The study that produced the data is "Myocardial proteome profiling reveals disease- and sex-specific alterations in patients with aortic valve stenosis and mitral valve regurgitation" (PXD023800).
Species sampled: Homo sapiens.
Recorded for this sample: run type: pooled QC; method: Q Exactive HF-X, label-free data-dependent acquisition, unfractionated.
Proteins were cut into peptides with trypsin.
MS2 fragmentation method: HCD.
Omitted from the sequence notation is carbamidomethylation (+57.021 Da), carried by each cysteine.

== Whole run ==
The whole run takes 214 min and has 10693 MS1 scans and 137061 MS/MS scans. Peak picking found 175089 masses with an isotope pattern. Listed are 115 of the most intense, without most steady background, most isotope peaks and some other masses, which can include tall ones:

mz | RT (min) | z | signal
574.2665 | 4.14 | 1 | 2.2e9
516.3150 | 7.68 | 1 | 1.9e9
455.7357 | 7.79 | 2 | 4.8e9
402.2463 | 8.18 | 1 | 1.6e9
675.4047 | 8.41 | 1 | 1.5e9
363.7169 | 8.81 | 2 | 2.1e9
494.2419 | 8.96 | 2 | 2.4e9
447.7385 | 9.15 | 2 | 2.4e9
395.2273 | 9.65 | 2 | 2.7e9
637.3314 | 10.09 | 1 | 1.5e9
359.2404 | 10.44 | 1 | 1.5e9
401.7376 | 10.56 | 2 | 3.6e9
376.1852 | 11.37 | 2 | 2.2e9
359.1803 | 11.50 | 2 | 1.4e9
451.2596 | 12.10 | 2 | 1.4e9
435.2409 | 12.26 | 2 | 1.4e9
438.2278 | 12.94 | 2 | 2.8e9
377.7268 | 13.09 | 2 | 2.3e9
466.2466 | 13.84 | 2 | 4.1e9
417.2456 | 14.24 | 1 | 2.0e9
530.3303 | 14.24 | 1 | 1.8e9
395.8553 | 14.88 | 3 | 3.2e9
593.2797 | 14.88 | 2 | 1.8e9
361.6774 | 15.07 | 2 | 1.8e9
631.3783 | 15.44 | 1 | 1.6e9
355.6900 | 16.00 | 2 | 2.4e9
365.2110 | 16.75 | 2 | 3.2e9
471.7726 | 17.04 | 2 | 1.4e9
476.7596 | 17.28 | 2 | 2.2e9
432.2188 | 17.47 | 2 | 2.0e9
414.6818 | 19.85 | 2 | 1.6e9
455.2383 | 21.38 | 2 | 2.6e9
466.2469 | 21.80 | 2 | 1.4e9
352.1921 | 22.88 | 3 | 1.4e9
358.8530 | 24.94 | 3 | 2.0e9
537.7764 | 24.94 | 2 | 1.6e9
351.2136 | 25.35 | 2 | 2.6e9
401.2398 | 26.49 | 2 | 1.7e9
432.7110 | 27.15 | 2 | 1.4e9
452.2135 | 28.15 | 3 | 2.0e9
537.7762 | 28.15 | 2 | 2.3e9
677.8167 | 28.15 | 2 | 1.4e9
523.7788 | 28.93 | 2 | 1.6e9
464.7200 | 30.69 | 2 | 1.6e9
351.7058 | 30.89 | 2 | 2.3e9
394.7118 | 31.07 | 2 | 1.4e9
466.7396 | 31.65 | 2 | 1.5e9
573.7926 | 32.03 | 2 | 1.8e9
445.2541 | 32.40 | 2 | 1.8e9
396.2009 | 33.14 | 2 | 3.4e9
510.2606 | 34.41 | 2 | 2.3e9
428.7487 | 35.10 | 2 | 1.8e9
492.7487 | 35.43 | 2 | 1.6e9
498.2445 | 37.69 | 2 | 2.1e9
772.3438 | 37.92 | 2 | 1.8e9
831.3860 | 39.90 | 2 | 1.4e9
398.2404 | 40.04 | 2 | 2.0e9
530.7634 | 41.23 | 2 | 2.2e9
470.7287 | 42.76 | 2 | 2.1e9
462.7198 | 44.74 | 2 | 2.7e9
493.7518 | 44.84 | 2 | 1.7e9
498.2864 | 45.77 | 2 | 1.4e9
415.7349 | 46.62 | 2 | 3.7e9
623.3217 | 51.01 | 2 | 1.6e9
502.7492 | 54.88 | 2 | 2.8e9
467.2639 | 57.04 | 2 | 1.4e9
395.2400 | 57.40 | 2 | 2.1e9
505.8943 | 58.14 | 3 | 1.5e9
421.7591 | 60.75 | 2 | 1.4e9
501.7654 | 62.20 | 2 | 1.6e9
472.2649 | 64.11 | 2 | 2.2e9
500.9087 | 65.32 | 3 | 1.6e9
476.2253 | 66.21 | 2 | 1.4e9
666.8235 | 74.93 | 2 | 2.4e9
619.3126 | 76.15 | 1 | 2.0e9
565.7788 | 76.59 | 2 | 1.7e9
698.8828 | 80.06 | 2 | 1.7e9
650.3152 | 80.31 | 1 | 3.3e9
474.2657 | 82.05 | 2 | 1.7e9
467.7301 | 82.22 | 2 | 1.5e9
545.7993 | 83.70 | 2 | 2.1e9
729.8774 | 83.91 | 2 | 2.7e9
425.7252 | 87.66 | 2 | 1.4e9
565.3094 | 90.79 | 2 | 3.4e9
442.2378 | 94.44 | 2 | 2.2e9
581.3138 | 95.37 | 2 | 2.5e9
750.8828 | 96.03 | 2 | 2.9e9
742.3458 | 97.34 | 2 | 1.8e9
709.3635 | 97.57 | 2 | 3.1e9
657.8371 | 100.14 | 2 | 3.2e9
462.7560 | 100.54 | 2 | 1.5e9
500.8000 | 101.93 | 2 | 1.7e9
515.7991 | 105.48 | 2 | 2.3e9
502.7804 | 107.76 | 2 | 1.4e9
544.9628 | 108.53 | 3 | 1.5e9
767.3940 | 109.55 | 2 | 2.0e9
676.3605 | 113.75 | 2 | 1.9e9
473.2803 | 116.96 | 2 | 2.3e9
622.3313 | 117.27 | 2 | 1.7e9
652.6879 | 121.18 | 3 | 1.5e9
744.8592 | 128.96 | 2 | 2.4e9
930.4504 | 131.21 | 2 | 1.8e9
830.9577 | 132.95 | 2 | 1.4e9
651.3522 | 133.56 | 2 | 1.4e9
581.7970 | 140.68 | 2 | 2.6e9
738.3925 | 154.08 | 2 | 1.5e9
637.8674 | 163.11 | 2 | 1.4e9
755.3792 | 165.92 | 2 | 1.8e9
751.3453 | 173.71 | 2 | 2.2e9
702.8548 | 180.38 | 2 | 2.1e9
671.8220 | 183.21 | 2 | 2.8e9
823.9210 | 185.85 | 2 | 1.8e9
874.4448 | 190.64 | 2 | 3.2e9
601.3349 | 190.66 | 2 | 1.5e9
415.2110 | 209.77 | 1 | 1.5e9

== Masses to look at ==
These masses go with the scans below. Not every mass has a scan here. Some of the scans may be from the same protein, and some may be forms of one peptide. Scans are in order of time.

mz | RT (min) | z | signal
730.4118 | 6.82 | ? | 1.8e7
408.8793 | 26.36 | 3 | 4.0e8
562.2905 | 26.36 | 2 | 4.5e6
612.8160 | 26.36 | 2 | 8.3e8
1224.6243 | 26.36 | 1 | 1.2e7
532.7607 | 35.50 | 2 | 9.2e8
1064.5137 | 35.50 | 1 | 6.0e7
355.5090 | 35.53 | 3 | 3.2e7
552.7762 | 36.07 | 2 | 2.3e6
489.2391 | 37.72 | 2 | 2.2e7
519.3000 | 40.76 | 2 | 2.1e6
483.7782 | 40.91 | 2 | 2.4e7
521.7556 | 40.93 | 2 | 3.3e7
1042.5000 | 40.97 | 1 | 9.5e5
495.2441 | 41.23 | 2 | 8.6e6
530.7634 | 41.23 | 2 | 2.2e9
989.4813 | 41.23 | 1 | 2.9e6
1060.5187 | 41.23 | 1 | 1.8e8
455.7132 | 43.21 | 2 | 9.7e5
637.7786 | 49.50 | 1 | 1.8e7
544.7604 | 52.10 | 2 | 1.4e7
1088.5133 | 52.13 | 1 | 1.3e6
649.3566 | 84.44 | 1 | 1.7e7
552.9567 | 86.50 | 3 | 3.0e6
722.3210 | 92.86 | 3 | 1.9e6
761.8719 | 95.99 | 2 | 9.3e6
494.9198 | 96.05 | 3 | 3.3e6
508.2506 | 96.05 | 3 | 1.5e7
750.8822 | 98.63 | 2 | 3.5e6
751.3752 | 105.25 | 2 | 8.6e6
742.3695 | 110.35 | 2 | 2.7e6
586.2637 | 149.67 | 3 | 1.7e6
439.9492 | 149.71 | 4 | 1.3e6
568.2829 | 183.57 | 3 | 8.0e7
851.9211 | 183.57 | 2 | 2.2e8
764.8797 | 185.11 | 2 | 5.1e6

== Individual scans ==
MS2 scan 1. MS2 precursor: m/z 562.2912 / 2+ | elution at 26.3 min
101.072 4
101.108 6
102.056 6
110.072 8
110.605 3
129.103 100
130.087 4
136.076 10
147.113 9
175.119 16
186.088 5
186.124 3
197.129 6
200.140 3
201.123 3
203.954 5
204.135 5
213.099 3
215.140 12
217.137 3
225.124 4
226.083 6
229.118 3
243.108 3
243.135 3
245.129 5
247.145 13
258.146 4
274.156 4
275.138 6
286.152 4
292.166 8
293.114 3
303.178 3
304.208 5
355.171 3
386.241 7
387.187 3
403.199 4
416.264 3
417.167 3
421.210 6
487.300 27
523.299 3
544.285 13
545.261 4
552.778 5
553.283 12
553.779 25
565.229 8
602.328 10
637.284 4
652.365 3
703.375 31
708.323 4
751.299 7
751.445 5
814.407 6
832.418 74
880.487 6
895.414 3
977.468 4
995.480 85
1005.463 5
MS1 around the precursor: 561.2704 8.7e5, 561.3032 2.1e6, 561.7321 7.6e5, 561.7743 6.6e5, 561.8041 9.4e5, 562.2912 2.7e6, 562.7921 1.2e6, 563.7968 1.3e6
Fragment assignments: 995.48 is y8, 832.42 is y7, 703.38 is y6, 487.30 is y4, 553.78 is precursor-17^2+, 175.12 is y1, 553.28 is precursor-18^2+, 602.33 is y5, 136.08 is immonium Y, 292.17 is b2, 102.06 is immonium E, 814.41 is y7-18, 101.11 is a1, 275.14 is b2-17, 421.21 is b3, 286.15 is y2-17, 274.16 is b2-18, 708.32 is b6, 403.20 is b3-18, 101.07 is immonium Q, 977.47 is y8-18, 637.28 is b5, 303.18 is y2, 416.26 is y3, 293.11 is internal YE
Match: KYETDAIQR
Probability: 0.99
Source protein: Myosin-7 (MYH7, P12883) (or a close relative)

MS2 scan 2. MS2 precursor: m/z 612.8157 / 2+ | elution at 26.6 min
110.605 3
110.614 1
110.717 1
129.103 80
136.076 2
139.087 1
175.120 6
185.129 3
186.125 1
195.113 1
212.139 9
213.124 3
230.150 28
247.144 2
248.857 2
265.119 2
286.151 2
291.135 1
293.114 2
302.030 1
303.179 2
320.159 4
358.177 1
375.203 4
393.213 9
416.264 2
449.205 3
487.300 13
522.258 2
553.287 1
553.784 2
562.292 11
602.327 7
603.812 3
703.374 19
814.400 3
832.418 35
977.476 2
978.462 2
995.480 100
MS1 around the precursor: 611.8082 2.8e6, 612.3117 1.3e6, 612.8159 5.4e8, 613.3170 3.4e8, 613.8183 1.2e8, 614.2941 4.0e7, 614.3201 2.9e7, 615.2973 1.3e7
Compared with scan 1, the neutral mass is about 101.05 Da heavier. The two peak together, so the shorter may have broken off the longer in the ion source. Shared peaks include scan 1's y1, y2, y3, y4, y5, y6, y7 and y8. Moved by the same mass: scan 1's b2 to 393.21 (b3 here), b3 to 522.26 (b4 here).
Fragment assignments: 995.48 is y8, 832.42 is y7, 230.15 is b2, 703.37 is y6, 487.30 is y4, 562.29 is y9^2+, 393.21 is b3, 212.14 is b2-18, 602.33 is y5, 175.12 is y1, 375.20 is b3-18, 185.13 is internal AI, 213.12 is b2-17, 814.40 is y7-18, 603.81 is precursor-18^2+, 977.48 is y8-18, 522.26 is b4, 136.08 is immonium Y, 303.18 is y2, 286.15 is y2-17, 416.26 is y3, 293.11 is internal YE, 553.78 is y9-17^2+, 265.12 is internal YE-28, 978.46 is y8-17, 553.29 is y9-18^2+
Match: TKYETDAIQR
Probability: 0.99
Source protein: Myosin-7 (MYH7, P12883) (or a close relative)

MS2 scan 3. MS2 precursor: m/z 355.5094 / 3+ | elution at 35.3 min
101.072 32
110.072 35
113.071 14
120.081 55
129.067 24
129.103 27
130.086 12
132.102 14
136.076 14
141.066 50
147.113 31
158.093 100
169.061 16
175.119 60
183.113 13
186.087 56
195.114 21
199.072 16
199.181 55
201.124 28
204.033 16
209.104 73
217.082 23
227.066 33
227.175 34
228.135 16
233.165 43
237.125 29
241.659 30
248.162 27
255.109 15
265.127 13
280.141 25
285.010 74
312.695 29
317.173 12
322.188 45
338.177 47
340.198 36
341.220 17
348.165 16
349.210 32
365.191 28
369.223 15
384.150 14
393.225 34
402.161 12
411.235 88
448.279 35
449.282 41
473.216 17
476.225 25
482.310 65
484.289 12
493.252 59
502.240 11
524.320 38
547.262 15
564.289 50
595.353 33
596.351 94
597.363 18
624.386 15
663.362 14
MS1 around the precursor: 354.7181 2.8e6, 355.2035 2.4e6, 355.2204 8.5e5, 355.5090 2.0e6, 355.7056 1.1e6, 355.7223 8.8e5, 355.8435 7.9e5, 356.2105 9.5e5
Fragment assignments: 158.09 is a2, 175.12 is y1, 493.25 is y3, 186.09 is b2, 564.29 is y4, 101.07 is immonium Q, 365.19 is y2, 476.23 is y3-17, 169.06 is b2-17, 348.17 is y2-17, 547.26 is y4-17, 255.11 is b3-18, 663.36 is y5, 384.15 is b4-18, 402.16 is b4
Match: ANSEVAQW[+3.9949]R
Probability: 0.90
Source protein: Myosin-7 (MYH7, P12883) (or a close relative)

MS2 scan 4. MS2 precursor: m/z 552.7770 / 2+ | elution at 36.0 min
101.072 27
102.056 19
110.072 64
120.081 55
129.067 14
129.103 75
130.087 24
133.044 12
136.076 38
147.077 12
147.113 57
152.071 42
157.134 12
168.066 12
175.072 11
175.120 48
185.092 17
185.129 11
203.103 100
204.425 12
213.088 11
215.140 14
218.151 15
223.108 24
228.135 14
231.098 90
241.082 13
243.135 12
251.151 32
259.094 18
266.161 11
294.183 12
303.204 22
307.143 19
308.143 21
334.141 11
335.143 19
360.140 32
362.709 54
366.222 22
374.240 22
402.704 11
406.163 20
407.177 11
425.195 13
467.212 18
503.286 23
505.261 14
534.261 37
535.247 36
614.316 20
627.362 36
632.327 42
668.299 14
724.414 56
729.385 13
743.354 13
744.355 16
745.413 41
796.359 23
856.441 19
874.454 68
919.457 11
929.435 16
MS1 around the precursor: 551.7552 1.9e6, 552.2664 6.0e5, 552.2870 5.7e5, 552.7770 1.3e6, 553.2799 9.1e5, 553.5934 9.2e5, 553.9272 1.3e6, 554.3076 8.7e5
Fragment assignments: 203.10 is a2, 231.10 is b2, 129.10 is y1-18, 874.45 is y7, 147.11 is y1, 632.33 is y5, 745.41 is y6, 360.14 is b3, 130.09 is y1-17, 503.29 is y4, 374.24 is y3, 303.20 is y2, 614.32 is y5-18, 102.06 is immonium E, 856.44 is y7-18, 213.09 is b2-18
Match: TEELEEAK[+27.9949]K
Probability: 0.90
Source protein: Myosin-7 (MYH7, P12883) (or a close relative)

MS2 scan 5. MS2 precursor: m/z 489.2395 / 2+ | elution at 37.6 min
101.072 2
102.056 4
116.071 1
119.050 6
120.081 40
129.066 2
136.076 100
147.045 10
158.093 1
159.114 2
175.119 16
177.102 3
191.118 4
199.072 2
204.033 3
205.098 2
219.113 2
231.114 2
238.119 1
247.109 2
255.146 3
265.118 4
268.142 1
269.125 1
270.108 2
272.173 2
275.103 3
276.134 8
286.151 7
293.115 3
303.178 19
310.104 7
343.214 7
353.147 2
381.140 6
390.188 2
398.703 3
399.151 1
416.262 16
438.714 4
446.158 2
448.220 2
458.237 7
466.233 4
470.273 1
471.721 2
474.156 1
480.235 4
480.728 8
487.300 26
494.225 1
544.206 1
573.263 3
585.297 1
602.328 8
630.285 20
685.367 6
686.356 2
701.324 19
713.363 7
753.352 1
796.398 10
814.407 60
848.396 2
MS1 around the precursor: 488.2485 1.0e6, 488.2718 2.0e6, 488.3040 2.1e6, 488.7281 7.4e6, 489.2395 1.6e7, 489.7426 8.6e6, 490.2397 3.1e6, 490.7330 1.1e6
Against scan 1, the neutral mass is about 146.10 Da lighter. Shared peaks include scan 1's y1, y2, y3, y4 and y5.
Fragment assignments: 136.08 is immonium Y, 814.41 is y7, 487.30 is y4, 303.18 is y2, 416.26 is y3, 175.12 is y1, 796.40 is y7-18, 480.73 is precursor-17^2+, 602.33 is y5, 286.15 is y2-17, 685.37 is y6, 102.06 is immonium E, 265.12 is a2, 480.24 is precursor-18^2+, 275.10 is b2-18, 398.70 is y7-18^2+, 293.12 is b2, 101.07 is immonium Q, 199.07 is internal T[-18.0106]D, 270.11 is internal T[-18.0106]DA, 158.09 is y1-17, 470.27 is y4-17, 585.30 is y5-17, 544.21 is b5-18, 399.15 is internal ET[-18.0106]DA
Match: YET[-18.0106]DAIQR
Probability: 0.60
Other possibilities: YE[-18.0106]TDAIQR, probability 0.30
The doubt is over which residue is modified.
Source protein: Myosin-7 (MYH7, P12883) (or a close relative)

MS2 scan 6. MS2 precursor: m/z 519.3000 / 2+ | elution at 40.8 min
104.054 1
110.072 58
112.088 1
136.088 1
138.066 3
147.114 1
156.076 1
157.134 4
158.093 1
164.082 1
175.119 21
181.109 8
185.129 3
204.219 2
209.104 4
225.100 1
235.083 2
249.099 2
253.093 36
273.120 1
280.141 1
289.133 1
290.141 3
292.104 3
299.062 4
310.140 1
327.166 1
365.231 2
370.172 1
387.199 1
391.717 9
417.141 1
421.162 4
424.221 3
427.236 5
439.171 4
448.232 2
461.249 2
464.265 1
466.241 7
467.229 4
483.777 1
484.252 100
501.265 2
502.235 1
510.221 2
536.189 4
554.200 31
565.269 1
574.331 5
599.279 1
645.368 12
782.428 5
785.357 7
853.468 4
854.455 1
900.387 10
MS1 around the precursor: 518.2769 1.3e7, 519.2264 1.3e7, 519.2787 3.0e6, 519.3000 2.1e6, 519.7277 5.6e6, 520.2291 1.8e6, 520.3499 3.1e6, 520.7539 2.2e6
Fragment assignments: 110.07 is immonium H, 175.12 is y1, 645.37 is y6, 391.72 is y7^2+, 427.24 is y8^2+, 574.33 is y5, 782.43 is y7, 853.47 is y8, 157.13 is a2, 185.13 is b2, 461.25 is y4, 483.78 is y9^2+, 280.14 is internal AHA, 158.09 is y1-17, 112.09 is immonium R-17, 464.27 is b5
Match: ALAHALQSAR
Probability: 0.90
Source protein: Myosin-7 (MYH7, P12883) (or a close relative)

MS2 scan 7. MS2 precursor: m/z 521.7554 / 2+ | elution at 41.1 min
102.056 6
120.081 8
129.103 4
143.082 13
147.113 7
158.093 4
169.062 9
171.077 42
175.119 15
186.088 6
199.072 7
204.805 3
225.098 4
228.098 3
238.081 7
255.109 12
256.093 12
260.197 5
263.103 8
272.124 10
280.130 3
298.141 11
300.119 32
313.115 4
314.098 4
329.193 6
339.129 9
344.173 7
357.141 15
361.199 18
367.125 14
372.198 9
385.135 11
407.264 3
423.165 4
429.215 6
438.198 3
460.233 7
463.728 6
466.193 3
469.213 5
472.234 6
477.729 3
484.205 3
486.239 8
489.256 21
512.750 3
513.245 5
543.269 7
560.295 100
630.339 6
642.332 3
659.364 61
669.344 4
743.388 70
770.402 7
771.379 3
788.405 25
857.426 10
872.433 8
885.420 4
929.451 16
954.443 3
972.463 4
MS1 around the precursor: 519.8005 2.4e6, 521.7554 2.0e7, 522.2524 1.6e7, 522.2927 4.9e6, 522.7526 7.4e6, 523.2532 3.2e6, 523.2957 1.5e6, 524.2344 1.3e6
Fragment assignments: 560.30 is y4, 659.36 is y5, 171.08 is internal S[-18.0106]E-28, 788.41 is y6, 489.26 is y3, 361.20 is y2, 175.12 is y1, 367.13 is b4-17, 255.11 is b3, 298.14 is internal S[-18.0106]EV, 857.43 is y7, 169.06 is b2-17, 486.24 is y8^2+, 543.27 is y4-17, 238.08 is b3-17, 344.17 is y2-17, 770.40 is y6-18, 199.07 is internal S[-18.0106]E, 186.09 is b2, 472.23 is y3-17, 102.06 is immonium E, 429.22 is y7^2+, 513.25 is precursor-17^2+, 313.12 is internal NS[-18.0106]E, 158.09 is a2, 642.33 is y5-17, 280.13 is internal S[-18.0106]EV-18, 512.75 is precursor-18^2+, 466.19 is b5-17, 954.44 is y8-17, 771.38 is y6-17, 477.73 is y8-17^2+
Match: ANS[-18.0106]EVAQWR
Probability: 0.90
Source protein: Myosin-7 (MYH7, P12883) (or a close relative)

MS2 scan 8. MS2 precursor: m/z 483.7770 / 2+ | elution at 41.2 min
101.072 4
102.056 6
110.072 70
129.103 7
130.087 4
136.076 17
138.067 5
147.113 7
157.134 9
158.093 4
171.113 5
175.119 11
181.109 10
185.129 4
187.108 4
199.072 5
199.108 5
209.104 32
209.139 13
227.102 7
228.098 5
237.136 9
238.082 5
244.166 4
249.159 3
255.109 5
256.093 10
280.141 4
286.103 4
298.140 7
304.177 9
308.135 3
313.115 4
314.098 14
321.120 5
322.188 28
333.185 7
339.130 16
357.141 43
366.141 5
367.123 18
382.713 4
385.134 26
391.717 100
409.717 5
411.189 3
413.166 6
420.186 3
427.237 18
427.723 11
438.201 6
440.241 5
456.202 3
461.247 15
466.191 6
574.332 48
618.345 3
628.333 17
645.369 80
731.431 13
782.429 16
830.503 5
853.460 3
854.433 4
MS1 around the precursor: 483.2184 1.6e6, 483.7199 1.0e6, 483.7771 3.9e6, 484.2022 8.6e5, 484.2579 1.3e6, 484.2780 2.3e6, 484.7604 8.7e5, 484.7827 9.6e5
Against scan 6, this peptide measures about 71.05 Da lighter. Shared peaks include that scan's y1, y4, y5, y6, y7, y7^2+, y8 and y8^2+.
Fragment assignments: 391.72 is y7^2+, 645.37 is y6, 110.07 is immonium H, 574.33 is y5, 209.10 is internal AH, 322.19 is b3, 427.24 is y8^2+, 782.43 is y7, 461.25 is y4, 175.12 is y1, 181.11 is internal AH-28, 157.13 is a2, 304.18 is b3-18, 333.19 is y3, 185.13 is b2, 280.14 is internal AHA, 101.07 is immonium Q, 382.71 is y7-18^2+, 158.09 is y1-17, 853.46 is y8
Match: LAHALQSAR
Probability: 0.99
Source protein: Myosin-7 (MYH7, P12883) (or a close relative)

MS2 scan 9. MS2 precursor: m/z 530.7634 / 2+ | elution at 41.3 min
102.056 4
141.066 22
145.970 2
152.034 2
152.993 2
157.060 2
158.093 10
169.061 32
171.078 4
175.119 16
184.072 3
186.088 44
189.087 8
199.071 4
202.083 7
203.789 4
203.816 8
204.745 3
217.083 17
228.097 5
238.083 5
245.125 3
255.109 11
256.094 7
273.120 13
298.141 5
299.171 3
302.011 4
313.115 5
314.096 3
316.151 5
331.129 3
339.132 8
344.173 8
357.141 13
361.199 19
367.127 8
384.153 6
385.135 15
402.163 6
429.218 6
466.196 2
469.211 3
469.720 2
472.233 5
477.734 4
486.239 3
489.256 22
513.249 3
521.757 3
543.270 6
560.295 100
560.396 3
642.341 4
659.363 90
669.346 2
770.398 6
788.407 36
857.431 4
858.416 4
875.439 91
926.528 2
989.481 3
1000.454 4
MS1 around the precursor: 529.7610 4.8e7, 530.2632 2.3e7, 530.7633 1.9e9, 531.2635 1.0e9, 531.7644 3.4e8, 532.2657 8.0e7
Compared with scan 3, the neutral mass is about 3.99 Da lighter. Shared peaks include scan 3's b2, b4 and y1. Shifted by that mass: that scan's y2 to 361.20, y3 to 489.26, y4 to 560.30, y5 to 659.36.
Fragment assignments: 560.30 is y4, 875.44 is y7, 659.36 is y5, 186.09 is b2, 788.41 is y6, 169.06 is b2-17, 489.26 is y3, 361.20 is y2, 217.08 is internal SE, 175.12 is y1, 385.14 is b4-17, 273.12 is b3, 255.11 is b3-18, 158.09 is a2, 189.09 is internal SE-28, 344.17 is y2-17, 202.08 is internal NS, 256.09 is b3-17, 384.15 is b4-18, 429.22 is y7-18^2+, 402.16 is b4, 770.40 is y6-18, 543.27 is y4-17, 298.14 is internal SEV-18, 316.15 is internal SEV, 472.23 is y3-17, 199.07 is internal SE-18, 642.34 is y5-17, 102.06 is immonium E, 857.43 is y7-18, 858.42 is y7-17, 521.76 is precursor-18^2+, 486.24 is y8-18^2+, 184.07 is internal NS-18, 299.17 is internal VAQ, 245.13 is a3, 989.48 is y8
Match: ANSEVAQWR
Probability: 0.99
Source protein: Myosin-7 (MYH7, P12883) (or a close relative)

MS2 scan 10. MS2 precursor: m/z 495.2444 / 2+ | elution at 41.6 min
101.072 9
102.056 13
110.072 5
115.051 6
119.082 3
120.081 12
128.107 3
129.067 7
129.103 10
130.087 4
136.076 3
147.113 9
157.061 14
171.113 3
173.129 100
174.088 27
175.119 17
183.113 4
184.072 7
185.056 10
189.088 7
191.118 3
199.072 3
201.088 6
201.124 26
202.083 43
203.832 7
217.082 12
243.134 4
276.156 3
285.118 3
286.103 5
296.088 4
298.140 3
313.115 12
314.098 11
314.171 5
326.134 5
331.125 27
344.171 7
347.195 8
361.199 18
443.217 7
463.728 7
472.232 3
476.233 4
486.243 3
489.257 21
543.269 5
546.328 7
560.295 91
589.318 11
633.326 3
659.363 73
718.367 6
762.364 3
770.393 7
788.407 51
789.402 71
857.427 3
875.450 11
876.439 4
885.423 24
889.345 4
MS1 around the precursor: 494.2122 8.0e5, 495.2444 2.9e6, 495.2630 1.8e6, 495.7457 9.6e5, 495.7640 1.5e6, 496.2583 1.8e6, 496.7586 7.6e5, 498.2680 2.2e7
Against scan 9, the neutral mass is about 71.04 Da lighter. The two peak together, so the shorter may have broken off the longer in the ion source. Shared peaks include that scan's y1, y2, y3, y4, y5 and y6. Moved by the same mass: scan 9's b3 to 202.08 (b2 here), b4 to 331.13 (b3 here).
Fragment assignments: 560.30 is y4, 659.36 is y5, 788.41 is y6, 202.08 is b2, 174.09 is a2, 331.13 is b3, 489.26 is y3, 361.20 is y2, 175.12 is y1, 102.06 is immonium E, 217.08 is internal SE, 313.12 is b3-18, 314.10 is b3-17, 185.06 is b2-17, 101.07 is immonium Q, 344.17 is y2-17, 770.39 is y6-18, 189.09 is internal SE-28, 184.07 is b2-18, 543.27 is y4-17, 472.23 is y3-17, 486.24 is precursor-18^2+, 171.11 is internal VA, 199.07 is internal SE-18, 857.43 is y7-18
Match: NSEVAQWR
Probability: 0.99
Source protein: Myosin-7 (MYH7, P12883) (or a close relative)

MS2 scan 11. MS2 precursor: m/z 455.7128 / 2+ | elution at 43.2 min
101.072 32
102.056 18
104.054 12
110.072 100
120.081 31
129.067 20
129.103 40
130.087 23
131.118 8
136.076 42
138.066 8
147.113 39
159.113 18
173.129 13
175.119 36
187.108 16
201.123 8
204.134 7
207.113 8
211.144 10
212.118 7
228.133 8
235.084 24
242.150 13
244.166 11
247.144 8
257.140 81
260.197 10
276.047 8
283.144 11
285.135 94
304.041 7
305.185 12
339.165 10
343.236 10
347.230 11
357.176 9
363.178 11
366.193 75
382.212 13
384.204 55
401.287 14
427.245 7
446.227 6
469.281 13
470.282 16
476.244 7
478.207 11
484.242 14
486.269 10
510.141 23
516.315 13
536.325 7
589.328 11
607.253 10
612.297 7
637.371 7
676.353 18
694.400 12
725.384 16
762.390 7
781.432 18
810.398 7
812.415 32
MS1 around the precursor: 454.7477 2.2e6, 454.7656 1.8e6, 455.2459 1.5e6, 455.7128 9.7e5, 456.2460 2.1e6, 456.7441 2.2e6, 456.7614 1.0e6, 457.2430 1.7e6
Fragment assignments: 110.07 is immonium H, 175.12 is y1, 235.08 is b2, 510.14 is b4, 676.35 is y5, 401.29 is y3, 516.32 is y4
Match: HD[-18.0106]CDLLR
Probability: 0.55
Other possibilities: another sequence or form, probability 0.45
Source protein: Myosin-7 (MYH7, P12883) (or a close relative), if the peptide is right

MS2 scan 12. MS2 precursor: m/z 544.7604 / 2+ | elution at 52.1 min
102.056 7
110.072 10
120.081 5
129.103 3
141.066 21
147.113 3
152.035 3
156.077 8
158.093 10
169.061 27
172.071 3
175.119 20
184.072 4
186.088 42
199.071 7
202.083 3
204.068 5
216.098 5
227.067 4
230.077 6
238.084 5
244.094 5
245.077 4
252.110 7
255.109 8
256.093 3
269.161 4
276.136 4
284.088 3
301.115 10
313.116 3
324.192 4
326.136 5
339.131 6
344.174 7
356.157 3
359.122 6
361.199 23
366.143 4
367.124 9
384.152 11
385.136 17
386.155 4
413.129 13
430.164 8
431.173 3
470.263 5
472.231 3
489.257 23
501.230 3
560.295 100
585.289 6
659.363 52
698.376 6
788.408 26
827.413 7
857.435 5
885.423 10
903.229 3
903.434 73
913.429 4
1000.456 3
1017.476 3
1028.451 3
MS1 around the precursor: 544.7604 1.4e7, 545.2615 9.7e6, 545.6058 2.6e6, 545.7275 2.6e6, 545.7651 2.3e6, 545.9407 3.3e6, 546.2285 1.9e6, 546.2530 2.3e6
Against scan 9, the neutral mass is about 27.99 Da heavier. The peaks in common include that scan's b2, y1, y2, y3, y4, y5 and y6. Shifted by that mass: scan 9's b3 to 301.12, y7 to 903.43, y8 to 1017.48.
Fragment assignments: 560.30 is y4, 903.43 is y7, 659.36 is y5, 186.09 is b2, 169.06 is b2-17, 788.41 is y6, 361.20 is y2, 489.26 is y3, 175.12 is y1, 413.13 is b4-17, 301.12 is b3, 158.09 is a2, 885.42 is y7-18, 344.17 is y2-17, 102.06 is immonium E, 230.08 is internal NS[+27.9949], 359.12 is internal NS[+27.9949]E, 245.08 is internal S[+27.9949]E, 227.07 is internal S[+27.9949]E-18, 472.23 is y3-17, 284.09 is b3-17, 1000.46 is y8-17, 1017.48 is y8, 202.08 is internal NS[+27.9949]-28
Match: ANS[+27.9949]EVAQWR
Probability: 0.90
Source protein: Myosin-7 (MYH7, P12883) (or a close relative)

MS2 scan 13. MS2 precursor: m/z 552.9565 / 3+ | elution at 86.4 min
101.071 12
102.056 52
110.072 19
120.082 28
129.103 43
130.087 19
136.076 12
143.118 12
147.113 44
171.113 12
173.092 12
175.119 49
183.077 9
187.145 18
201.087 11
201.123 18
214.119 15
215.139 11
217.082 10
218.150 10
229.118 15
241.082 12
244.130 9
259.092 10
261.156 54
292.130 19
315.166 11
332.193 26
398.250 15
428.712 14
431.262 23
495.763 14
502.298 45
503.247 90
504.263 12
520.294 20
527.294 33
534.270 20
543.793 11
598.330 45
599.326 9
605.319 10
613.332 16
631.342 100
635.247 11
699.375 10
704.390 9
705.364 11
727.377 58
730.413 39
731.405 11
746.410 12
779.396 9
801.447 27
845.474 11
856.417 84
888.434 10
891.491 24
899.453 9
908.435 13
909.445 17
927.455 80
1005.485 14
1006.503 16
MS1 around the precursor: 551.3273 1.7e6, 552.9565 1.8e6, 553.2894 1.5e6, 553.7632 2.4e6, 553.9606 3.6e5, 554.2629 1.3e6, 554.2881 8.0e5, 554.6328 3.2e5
Fragment assignments: 631.34 is y6, 856.42 is b7, 927.46 is b8, 727.38 is b6, 102.06 is immonium E, 502.30 is y5, 598.33 is b5, 147.11 is y1, 129.10 is y1-18, 730.41 is y7, 527.29 is b4, 801.45 is y8, 332.19 is y3, 431.26 is y4, 130.09 is y1-17, 201.12 is y2-17, 909.45 is b8-18, 613.33 is y6-18, 214.12 is internal VN, 398.25 is b3, 229.12 is internal VE, 428.71 is b7^2+, 143.12 is internal AV-28, 101.07 is immonium Q, 173.09 is internal EA-28, 241.08 is internal EE-18, 171.11 is internal AV, 201.09 is internal EA, 315.17 is y3-17, 218.15 is y2, 699.38 is a6, 259.09 is internal EE, 183.08 is internal EA-18
Match: RLQEAEEAVEAVNAK
Probability: 0.99
Source protein: Myosin-7 (MYH7, P12883)

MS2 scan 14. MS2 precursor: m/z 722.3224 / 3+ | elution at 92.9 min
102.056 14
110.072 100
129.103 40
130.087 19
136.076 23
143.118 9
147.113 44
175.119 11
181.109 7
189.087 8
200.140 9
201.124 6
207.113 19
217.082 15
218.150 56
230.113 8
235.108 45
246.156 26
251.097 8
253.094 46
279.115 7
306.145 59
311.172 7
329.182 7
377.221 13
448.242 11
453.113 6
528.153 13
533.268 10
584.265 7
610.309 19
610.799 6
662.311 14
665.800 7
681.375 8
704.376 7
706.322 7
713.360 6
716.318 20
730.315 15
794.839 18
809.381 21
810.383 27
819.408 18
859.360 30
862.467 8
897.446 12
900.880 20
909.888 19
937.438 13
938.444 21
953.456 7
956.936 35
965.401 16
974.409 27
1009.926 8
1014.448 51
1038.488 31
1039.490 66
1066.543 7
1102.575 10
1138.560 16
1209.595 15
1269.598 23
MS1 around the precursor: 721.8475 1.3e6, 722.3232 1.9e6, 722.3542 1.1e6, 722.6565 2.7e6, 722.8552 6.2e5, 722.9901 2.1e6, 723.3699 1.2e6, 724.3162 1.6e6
Fragment assignments: 110.07 is immonium H, 218.15 is y2, 1014.45 is y16^2+, 253.09 is b2, 147.11 is y1, 129.10 is y1-18, 956.94 is y15^2+, 859.36 is b13^2+, 974.41 is b15^2+, 136.08 is immonium Y, 716.32 is precursor-18^3+, 900.88 is b14-18^2+, 909.89 is b14^2+, 130.09 is y1-17, 794.84 is b12^2+, 819.41 is y13^2+, 965.40 is b15-18^2+, 730.32 is b11^2+, 102.06 is immonium E, 528.15 is b4, 448.24 is y4, 200.14 is y2-18, 1009.93 is b16^2+, 665.80 is b10^2+, 584.27 is b9^2+, 329.18 is y3-18, 706.32 is y6, 201.12 is y2-17
Match: HDCDLLREQYEEETEAK
Probability: 0.99
Source protein: Myosin-7 (MYH7, P12883) (or a close relative)
Likely interfering peptide: YAAVTQFEATDAR, 2+, precursor 721.85. Ions: 175.12 is y1, 235.11 is b2, 246.16 is y2, 306.15 is b3, 533.27 is y5, 662.31 is y6, 809.38 is y7, 937.44 is y8, 1038.49 is y9

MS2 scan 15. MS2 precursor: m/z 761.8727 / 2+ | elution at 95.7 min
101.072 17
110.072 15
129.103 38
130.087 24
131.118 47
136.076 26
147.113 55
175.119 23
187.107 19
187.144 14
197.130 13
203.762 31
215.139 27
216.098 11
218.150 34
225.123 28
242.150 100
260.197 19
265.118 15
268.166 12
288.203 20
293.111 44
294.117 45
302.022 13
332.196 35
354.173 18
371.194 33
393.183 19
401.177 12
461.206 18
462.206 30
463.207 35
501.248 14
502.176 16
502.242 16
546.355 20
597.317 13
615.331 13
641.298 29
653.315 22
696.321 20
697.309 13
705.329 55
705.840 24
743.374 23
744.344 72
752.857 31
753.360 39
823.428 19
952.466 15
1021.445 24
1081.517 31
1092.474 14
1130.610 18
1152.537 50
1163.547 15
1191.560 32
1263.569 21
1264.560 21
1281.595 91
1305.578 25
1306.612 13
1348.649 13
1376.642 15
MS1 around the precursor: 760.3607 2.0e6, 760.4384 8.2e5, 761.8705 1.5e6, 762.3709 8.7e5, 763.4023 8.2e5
Against scan 13, the neutral mass is about 134.12 Da lighter. The peaks in common include scan 13's y1, y2 and y3.
Fragment assignments: 242.15 is b2, 1281.60 is y12, 705.33 is y13^2+, 147.11 is y1, 1152.54 is y11, 753.36 is precursor-17^2+, 129.10 is y1-18, 332.20 is y3, 218.15 is y2, 371.19 is b3, 1191.56 is b11, 1081.52 is y10, 752.86 is precursor-18^2+, 641.30 is y12^2+, 225.12 is b2-17, 1305.58 is b12, 1021.45 is b9, 130.09 is y1-17, 653.32 is y6, 1264.56 is y12-17, 1263.57 is y12-18, 696.32 is y13-18^2+, 823.43 is y8, 354.17 is b3-17, 101.07 is immonium Q, 952.47 is y9, 1376.64 is b13, 1092.47 is b10
Match: LQEAEEAVEAVNAK with a sodium ion in place of a proton (+21.982 Da); the site is not settled
Probability: 0.90
Source protein: Myosin-7 (MYH7, P12883)

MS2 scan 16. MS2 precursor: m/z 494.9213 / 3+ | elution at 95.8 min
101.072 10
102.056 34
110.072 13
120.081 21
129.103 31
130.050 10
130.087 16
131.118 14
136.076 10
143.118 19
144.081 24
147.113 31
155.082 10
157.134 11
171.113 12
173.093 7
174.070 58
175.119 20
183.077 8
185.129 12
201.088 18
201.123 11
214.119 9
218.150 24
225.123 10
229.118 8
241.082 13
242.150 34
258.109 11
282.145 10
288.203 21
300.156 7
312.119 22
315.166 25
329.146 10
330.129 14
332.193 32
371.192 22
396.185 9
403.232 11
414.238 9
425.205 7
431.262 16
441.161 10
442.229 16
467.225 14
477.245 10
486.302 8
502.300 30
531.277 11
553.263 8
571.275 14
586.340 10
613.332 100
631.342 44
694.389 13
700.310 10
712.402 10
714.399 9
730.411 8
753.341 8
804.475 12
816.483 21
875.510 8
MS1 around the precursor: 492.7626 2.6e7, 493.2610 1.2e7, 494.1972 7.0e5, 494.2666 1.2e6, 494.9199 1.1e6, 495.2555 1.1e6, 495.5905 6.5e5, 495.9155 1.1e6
Fragment assignments: no ion series assigned
Match: unidentified

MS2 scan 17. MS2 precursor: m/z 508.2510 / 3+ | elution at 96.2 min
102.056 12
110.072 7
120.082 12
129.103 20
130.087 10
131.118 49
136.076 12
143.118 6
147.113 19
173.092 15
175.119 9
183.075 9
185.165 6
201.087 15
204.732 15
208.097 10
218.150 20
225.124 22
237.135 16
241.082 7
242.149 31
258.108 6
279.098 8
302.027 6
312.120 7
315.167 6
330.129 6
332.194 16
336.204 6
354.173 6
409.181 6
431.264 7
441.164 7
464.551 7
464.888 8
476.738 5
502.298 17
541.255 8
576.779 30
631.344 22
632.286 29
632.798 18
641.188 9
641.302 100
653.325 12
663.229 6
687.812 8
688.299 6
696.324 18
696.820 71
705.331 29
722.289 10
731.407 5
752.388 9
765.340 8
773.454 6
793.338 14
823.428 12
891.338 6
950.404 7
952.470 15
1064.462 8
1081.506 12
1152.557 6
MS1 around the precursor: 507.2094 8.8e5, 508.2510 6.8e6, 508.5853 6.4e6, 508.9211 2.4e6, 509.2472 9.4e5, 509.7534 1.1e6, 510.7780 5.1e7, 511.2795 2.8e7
Same neutral mass as scan 15, in a different charge state. Recurring here: scan 15's y3, y6, y8, y9, y10, y11, y12^2+ and y13^2+.
Fragment assignments: 641.30 is y12^2+, 696.82 is y13-17^2+, 242.15 is b2, 576.78 is y11^2+, 632.29 is y12-18^2+, 705.33 is y13^2+, 225.12 is b2-17, 129.10 is y1-18, 218.15 is y2, 147.11 is y1, 632.80 is y12-17^2+, 696.32 is y13-18^2+, 502.30 is y5, 332.19 is y3, 173.09 is internal EA-28, 952.47 is y9, 201.09 is internal EA, 102.06 is immonium E, 823.43 is y8, 653.33 is y6, 1081.51 is y10, 130.09 is y1-17, 752.39 is y7, 183.08 is internal EA-18, 541.26 is y10^2+, 431.26 is y4, 312.12 is internal EAE-18, 1152.56 is y11, 258.11 is internal QE, 315.17 is y3-17, 330.13 is internal EAE, 476.74 is y9^2+
Match: LQEAEEAVEAVNAK and a sodium ion in place of a proton (+21.982 Da), position not fixed by the fragments
Probability: 0.90
Source protein: Myosin-7 (MYH7, P12883)

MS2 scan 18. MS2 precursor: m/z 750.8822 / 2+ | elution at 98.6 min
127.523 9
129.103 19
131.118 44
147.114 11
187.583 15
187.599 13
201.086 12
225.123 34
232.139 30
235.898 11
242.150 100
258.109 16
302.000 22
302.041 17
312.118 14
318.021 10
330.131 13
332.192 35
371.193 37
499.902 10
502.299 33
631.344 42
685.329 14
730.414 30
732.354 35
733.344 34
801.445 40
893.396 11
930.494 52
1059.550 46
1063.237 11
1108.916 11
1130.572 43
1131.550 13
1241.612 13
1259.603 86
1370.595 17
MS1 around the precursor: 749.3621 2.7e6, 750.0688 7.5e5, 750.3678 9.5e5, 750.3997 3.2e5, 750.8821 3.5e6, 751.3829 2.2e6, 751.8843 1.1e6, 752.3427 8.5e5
Against scan 15, the neutral mass is about 21.98 Da lighter. Shared peaks include scan 15's b2, b3, y1 and y3. Moved by the same mass: scan 15's y6 to 631.34, y8 to 801.45, y9 to 930.49, y10 to 1059.55, y11 to 1130.57.
Fragment assignments: 242.15 is b2, 1259.60 is y12, 930.49 is y9, 1059.55 is y10, 1130.57 is y11, 631.34 is y6, 801.45 is y8, 371.19 is b3, 332.19 is y3, 225.12 is b2-17, 502.30 is y5, 730.41 is y7, 129.10 is y1-18, 258.11 is internal QE, 312.12 is internal EAE-18, 685.33 is y13-18^2+, 330.13 is internal EAE, 1241.61 is y12-18, 201.09 is internal EA, 147.11 is y1
Match: LQEAEEAVEAVNAK
Probability: 0.99
Source protein: Myosin-7 (MYH7, P12883)

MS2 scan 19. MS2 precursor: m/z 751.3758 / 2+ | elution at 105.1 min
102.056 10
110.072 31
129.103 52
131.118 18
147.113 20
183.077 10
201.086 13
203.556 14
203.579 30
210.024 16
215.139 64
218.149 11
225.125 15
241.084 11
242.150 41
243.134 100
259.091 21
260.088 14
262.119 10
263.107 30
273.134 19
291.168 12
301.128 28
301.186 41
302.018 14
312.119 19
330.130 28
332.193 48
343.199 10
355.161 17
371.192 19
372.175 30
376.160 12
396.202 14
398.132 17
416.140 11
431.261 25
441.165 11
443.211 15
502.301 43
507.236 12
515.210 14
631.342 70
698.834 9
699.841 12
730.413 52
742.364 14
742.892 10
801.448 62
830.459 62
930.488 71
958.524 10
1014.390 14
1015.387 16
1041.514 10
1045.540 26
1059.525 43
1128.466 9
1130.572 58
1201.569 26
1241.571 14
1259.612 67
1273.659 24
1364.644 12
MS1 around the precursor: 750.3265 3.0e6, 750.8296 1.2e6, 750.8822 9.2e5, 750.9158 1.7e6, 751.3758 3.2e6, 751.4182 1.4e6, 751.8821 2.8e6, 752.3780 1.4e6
Compared with scan 18, this peptide measures about 0.99 Da heavier. Recurring here: scan 18's y3, y5, y6, y7, y8, y9, y11 and y12. Moved by the same mass: that scan's b2 to 243.13, b3 to 372.18.
Fragment assignments: 243.13 is b2, 930.49 is y9, 631.34 is y6, 1259.61 is y12, 215.14 is a2, 801.45 is y8, 1130.57 is y11, 730.41 is y7, 129.10 is y1-18, 332.19 is y3, 502.30 is y5, 1059.53 is y10, 372.18 is b3, 330.13 is internal Q[+0.9840]EA, 431.26 is y4, 259.09 is internal Q[+0.9840]E, 147.11 is y1, 312.12 is internal Q[+0.9840]EA-18, 371.19 is internal AVEA, 443.21 is b4, 225.13 is b2-18, 742.36 is precursor-18^2+, 201.09 is internal EA, 218.15 is y2, 241.08 is internal Q[+0.9840]E-18, 102.06 is immonium E, 183.08 is internal EA-18, 1041.51 is y10-18
Match: LQ[+0.9840]EAEEAVEAVNAK
Probability: 0.75
Other possibilities: LQEAEEAVEAVNAK with an M+1 precursor, probability 0.20
A deamidated peptide is hard to tell from a heavier isotope of the unmodified one.
Source protein: Myosin-7 (MYH7, P12883)

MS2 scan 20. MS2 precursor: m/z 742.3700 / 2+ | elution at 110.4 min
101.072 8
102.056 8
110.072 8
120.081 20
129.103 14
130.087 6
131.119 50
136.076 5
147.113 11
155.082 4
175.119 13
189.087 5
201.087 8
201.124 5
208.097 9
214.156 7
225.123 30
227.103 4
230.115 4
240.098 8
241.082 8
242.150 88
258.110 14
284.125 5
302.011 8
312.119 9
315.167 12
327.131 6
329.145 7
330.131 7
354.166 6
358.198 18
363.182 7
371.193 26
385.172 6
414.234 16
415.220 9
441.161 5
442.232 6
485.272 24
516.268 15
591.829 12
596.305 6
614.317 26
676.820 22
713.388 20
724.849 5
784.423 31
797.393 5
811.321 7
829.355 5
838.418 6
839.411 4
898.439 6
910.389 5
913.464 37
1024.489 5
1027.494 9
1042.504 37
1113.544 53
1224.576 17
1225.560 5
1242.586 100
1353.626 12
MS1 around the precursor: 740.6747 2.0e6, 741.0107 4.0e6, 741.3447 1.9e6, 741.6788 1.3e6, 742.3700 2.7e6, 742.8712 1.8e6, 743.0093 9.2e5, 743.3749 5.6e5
Relative to scan 18, the neutral mass is about 17.02 Da lighter. Recurring here: that scan's b2, b3 and y1. Shifted by that mass: that scan's y3 to 315.17, y5 to 485.27, y6 to 614.32, y7 to 713.39, y8 to 784.42.
Fragment assignments: 1242.59 is y12, 242.15 is b2, 1113.54 is y11, 1042.50 is y10, 913.46 is y9, 784.42 is y8, 225.12 is b2-17, 371.19 is b3, 614.32 is y6, 485.27 is y5, 676.82 is y13-18^2+, 713.39 is y7, 1224.58 is y12-18, 414.23 is y4, 129.10 is y1-18, 258.11 is internal QE, 315.17 is y3, 1353.63 is y13-17, 147.11 is y1, 312.12 is internal EAE-18, 201.09 is internal EA, 101.07 is immonium Q, 240.10 is internal QE-18, 102.06 is immonium E, 214.16 is a2, 329.15 is internal QEA, 330.13 is internal EAE, 442.23 is b4, 596.31 is y6-18, 130.09 is y1-17, 354.17 is b3-17, 201.12 is y2-17, 1225.56 is y12-17, 1024.49 is y10-18, 230.12 is internal QE-28
Match: LQEAEEAVEAVN[-17.0265]AK
Probability: 0.65
Other possibilities: another sequence or form, probability 0.35
Source protein: Myosin-7 (MYH7, P12883), if the peptide is right

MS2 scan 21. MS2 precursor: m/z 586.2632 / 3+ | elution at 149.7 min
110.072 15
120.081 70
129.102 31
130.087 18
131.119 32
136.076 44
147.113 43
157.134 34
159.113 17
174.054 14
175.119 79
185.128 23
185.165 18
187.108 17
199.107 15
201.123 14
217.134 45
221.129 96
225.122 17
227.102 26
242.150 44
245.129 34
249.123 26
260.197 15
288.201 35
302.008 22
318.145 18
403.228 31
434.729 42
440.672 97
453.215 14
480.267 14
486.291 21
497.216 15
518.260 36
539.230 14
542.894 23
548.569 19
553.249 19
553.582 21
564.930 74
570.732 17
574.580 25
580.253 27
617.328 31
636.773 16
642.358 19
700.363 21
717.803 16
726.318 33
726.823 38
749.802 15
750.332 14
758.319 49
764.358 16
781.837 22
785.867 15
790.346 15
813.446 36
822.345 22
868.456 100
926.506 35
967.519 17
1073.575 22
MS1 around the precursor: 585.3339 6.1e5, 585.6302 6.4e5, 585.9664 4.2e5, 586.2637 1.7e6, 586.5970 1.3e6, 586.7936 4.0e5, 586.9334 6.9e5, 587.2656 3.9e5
Fragment assignments: 175.12 is y1, 564.93 is precursor-64^3+, 758.32 is y12^2+, 242.15 is b2, 726.82 is y12-64^2+ isotope, 518.26 is y4, 813.45 is y7-64, 726.32 is y12-64^2+, 617.33 is y5, 403.23 is y3, 580.25 is precursor-18^3+, 822.35 is y13^2+, 700.36 is y6-64, 548.57 is y13^3+, 225.12 is b2-17, 636.77 is y10^2+, 764.36 is y6, 749.80 is y12-17^2+, 790.35 is y13-64^2+
Match: LQNEIEDLM[+15.9949]VDVER plus a calcium ion in place of two protons (+37.947 Da), site not determined
Probability: 0.90
Source protein: Myosin-7 (MYH7, P12883) (or a close relative)

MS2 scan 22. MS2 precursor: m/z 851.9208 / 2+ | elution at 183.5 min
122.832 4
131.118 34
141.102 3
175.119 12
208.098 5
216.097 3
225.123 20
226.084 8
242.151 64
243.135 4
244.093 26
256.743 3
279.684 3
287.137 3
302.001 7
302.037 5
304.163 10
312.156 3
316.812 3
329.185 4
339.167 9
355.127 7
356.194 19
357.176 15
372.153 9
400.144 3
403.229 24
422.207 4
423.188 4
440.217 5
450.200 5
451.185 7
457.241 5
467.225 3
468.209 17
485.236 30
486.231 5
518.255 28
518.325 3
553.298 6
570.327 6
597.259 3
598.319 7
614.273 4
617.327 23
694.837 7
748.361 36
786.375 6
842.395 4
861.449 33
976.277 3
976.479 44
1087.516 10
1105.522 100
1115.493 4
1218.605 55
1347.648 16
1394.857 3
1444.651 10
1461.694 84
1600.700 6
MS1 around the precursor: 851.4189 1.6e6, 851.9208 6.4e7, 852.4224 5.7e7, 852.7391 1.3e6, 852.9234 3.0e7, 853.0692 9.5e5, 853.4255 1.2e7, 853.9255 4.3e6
Relative to scan 21, the neutral mass is about 53.94 Da lighter. The peaks in common include scan 21's b2, y1, y3, y4 and y5.
Fragment assignments: 1105.52 is y9, 1461.69 is y12, 242.15 is b2, 1218.61 is y10, 976.48 is y8, 748.36 is y6, 861.45 is y7, 485.24 is b4, 518.26 is y4, 244.09 is internal NE, 403.23 is y3, 617.33 is y5, 225.12 is b2-17, 356.19 is b3, 468.21 is b4-17, 1347.65 is y11, 357.18 is internal NEI, 175.12 is y1, 1087.52 is y9-18, 304.16 is y2, 339.17 is b3-17, 372.15 is internal QNE, 226.08 is internal NE-18, 598.32 is b5, 786.38 is y13-18^2+, 570.33 is a5, 457.24 is a4, 243.14 is internal EI, 842.40 is b7, 467.23 is b4-18, 216.10 is internal NE-28, 287.14 is y2-17
Match: LQNEIEDLMVDVER
Probability: 0.99
Source protein: Myosin-7 (MYH7, P12883) (or a close relative)

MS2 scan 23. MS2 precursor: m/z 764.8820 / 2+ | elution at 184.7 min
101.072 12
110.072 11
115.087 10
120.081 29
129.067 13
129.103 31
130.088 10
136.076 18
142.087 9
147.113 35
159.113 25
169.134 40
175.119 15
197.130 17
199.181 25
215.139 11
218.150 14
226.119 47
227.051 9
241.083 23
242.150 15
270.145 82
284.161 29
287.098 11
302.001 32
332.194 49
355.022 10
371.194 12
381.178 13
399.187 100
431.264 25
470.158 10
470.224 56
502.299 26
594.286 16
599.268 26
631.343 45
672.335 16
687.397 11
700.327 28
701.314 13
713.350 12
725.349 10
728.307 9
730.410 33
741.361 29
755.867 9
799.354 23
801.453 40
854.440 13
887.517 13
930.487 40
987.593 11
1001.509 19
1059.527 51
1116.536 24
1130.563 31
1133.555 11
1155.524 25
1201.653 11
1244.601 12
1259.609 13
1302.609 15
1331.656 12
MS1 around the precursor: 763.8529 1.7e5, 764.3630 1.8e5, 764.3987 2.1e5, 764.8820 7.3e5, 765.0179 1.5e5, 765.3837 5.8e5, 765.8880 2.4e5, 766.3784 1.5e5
Compared with scan 18, this peptide measures about 28.00 Da heavier. Recurring here: that scan's y5, y6, y7, y8, y9, y10, y11 and y12. Shifted by that mass: scan 18's b2 to 270.15, b3 to 399.19.
Fragment assignments: 399.19 is b3, 270.15 is b2, 470.22 is b4, 1059.53 is y10, 332.19 is y3, 631.34 is y6, 801.45 is y8, 930.49 is y9, 147.11 is y1, 730.41 is y7, 1130.56 is y11, 129.10 is y1-18, 502.30 is y5, 599.27 is b5, 431.26 is y4, 799.35 is b7, 242.15 is a2, 218.15 is y2, 1259.61 is y12, 381.18 is b3-18, 371.19 is a3, 101.07 is immonium Q, 130.09 is y1-17, 755.87 is precursor-18^2+, 728.31 is b6, 142.09 is b1
Match: [+27.9949]-LQEAEEAVEAVNAK
Probability: 0.90
Source protein: Myosin-7 (MYH7, P12883)

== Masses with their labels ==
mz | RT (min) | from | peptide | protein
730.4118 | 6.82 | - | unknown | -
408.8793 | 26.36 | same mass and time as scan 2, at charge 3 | TKYETDAIQR | MYH7 (or a close relative)
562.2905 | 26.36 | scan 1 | KYETDAIQR | MYH7 (or a close relative)
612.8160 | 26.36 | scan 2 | TKYETDAIQR | MYH7 (or a close relative)
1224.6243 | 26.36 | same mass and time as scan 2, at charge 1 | TKYETDAIQR | MYH7 (or a close relative)
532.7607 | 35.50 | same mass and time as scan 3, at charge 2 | ANSEVAQW[+3.9949]R | MYH7 (or a close relative)
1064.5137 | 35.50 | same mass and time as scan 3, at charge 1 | ANSEVAQW[+3.9949]R | MYH7 (or a close relative)
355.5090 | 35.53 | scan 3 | ANSEVAQW[+3.9949]R | MYH7 (or a close relative)
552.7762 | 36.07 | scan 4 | TEELEEAK[+27.9949]K | MYH7 (or a close relative)
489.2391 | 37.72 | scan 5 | YET[-18.0106]DAIQR (site uncertain) | MYH7 (or a close relative)
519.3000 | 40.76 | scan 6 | ALAHALQSAR | MYH7 (or a close relative)
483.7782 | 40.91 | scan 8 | LAHALQSAR | MYH7 (or a close relative)
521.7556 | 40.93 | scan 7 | ANS[-18.0106]EVAQWR | MYH7 (or a close relative)
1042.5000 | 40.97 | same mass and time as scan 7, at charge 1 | ANS[-18.0106]EVAQWR | MYH7 (or a close relative)
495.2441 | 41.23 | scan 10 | NSEVAQWR | MYH7 (or a close relative)
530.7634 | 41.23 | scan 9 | ANSEVAQWR | MYH7 (or a close relative)
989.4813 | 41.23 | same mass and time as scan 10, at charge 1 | NSEVAQWR | MYH7 (or a close relative)
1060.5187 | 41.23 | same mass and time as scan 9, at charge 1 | ANSEVAQWR | MYH7 (or a close relative)
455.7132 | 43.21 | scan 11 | HD[-18.0106]CDLLR (uncertain) | MYH7 (or a close relative), if the peptide is right
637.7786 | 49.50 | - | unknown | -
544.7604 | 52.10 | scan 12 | ANS[+27.9949]EVAQWR | MYH7 (or a close relative)
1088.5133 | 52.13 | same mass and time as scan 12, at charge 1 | ANS[+27.9949]EVAQWR | MYH7 (or a close relative)
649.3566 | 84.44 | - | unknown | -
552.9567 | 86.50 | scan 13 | RLQEAEEAVEAVNAK | MYH7
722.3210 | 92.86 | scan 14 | HDCDLLREQYEEETEAK | MYH7 (or a close relative)
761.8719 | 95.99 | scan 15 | LQEAEEAVEAVNAK with a sodium ion in place of a proton (+21.982 Da) (unlocalised) | MYH7
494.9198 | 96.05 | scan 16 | unknown | -
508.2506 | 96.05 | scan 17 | LQEAEEAVEAVNAK and a sodium ion in place of a proton (+21.982 Da), position not fixed by the fragments | MYH7
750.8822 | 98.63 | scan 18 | LQEAEEAVEAVNAK | MYH7
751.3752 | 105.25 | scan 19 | LQ[+0.9840]EAEEAVEAVNAK (uncertain) | MYH7
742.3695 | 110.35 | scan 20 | LQEAEEAVEAVN[-17.0265]AK (uncertain) | MYH7, if the peptide is right
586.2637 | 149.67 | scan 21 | LQNEIEDLM[+15.9949]VDVER + a calcium ion in place of two protons (+37.947 Da) (site open) | MYH7 (or a close relative)
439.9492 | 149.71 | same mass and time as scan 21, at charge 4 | LQNEIEDLM[+15.9949]VDVER plus a calcium ion in place of two protons (+37.947 Da), site not determined | MYH7 (or a close relative)
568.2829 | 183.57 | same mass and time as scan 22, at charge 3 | LQNEIEDLMVDVER | MYH7 (or a close relative)
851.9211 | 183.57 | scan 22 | LQNEIEDLMVDVER | MYH7 (or a close relative)
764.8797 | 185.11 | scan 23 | [+27.9949]-LQEAEEAVEAVNAK | MYH7

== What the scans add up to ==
- Scans 1, 2, 3, 4, 5, 6, 7, 8, 9, 10, 12, 13, 14, 15, 17, 18, 19, 21, 22 and 23: 12 peptides of Myosin-7 (MYH7, P12883). These scans cover residues 1328-1354, 1364-1391, 1396-1410 and 1421-1434 of its 1935 residues. 10 of the peptides could also come from a close relative. Scans 11 and 20 may belong here too.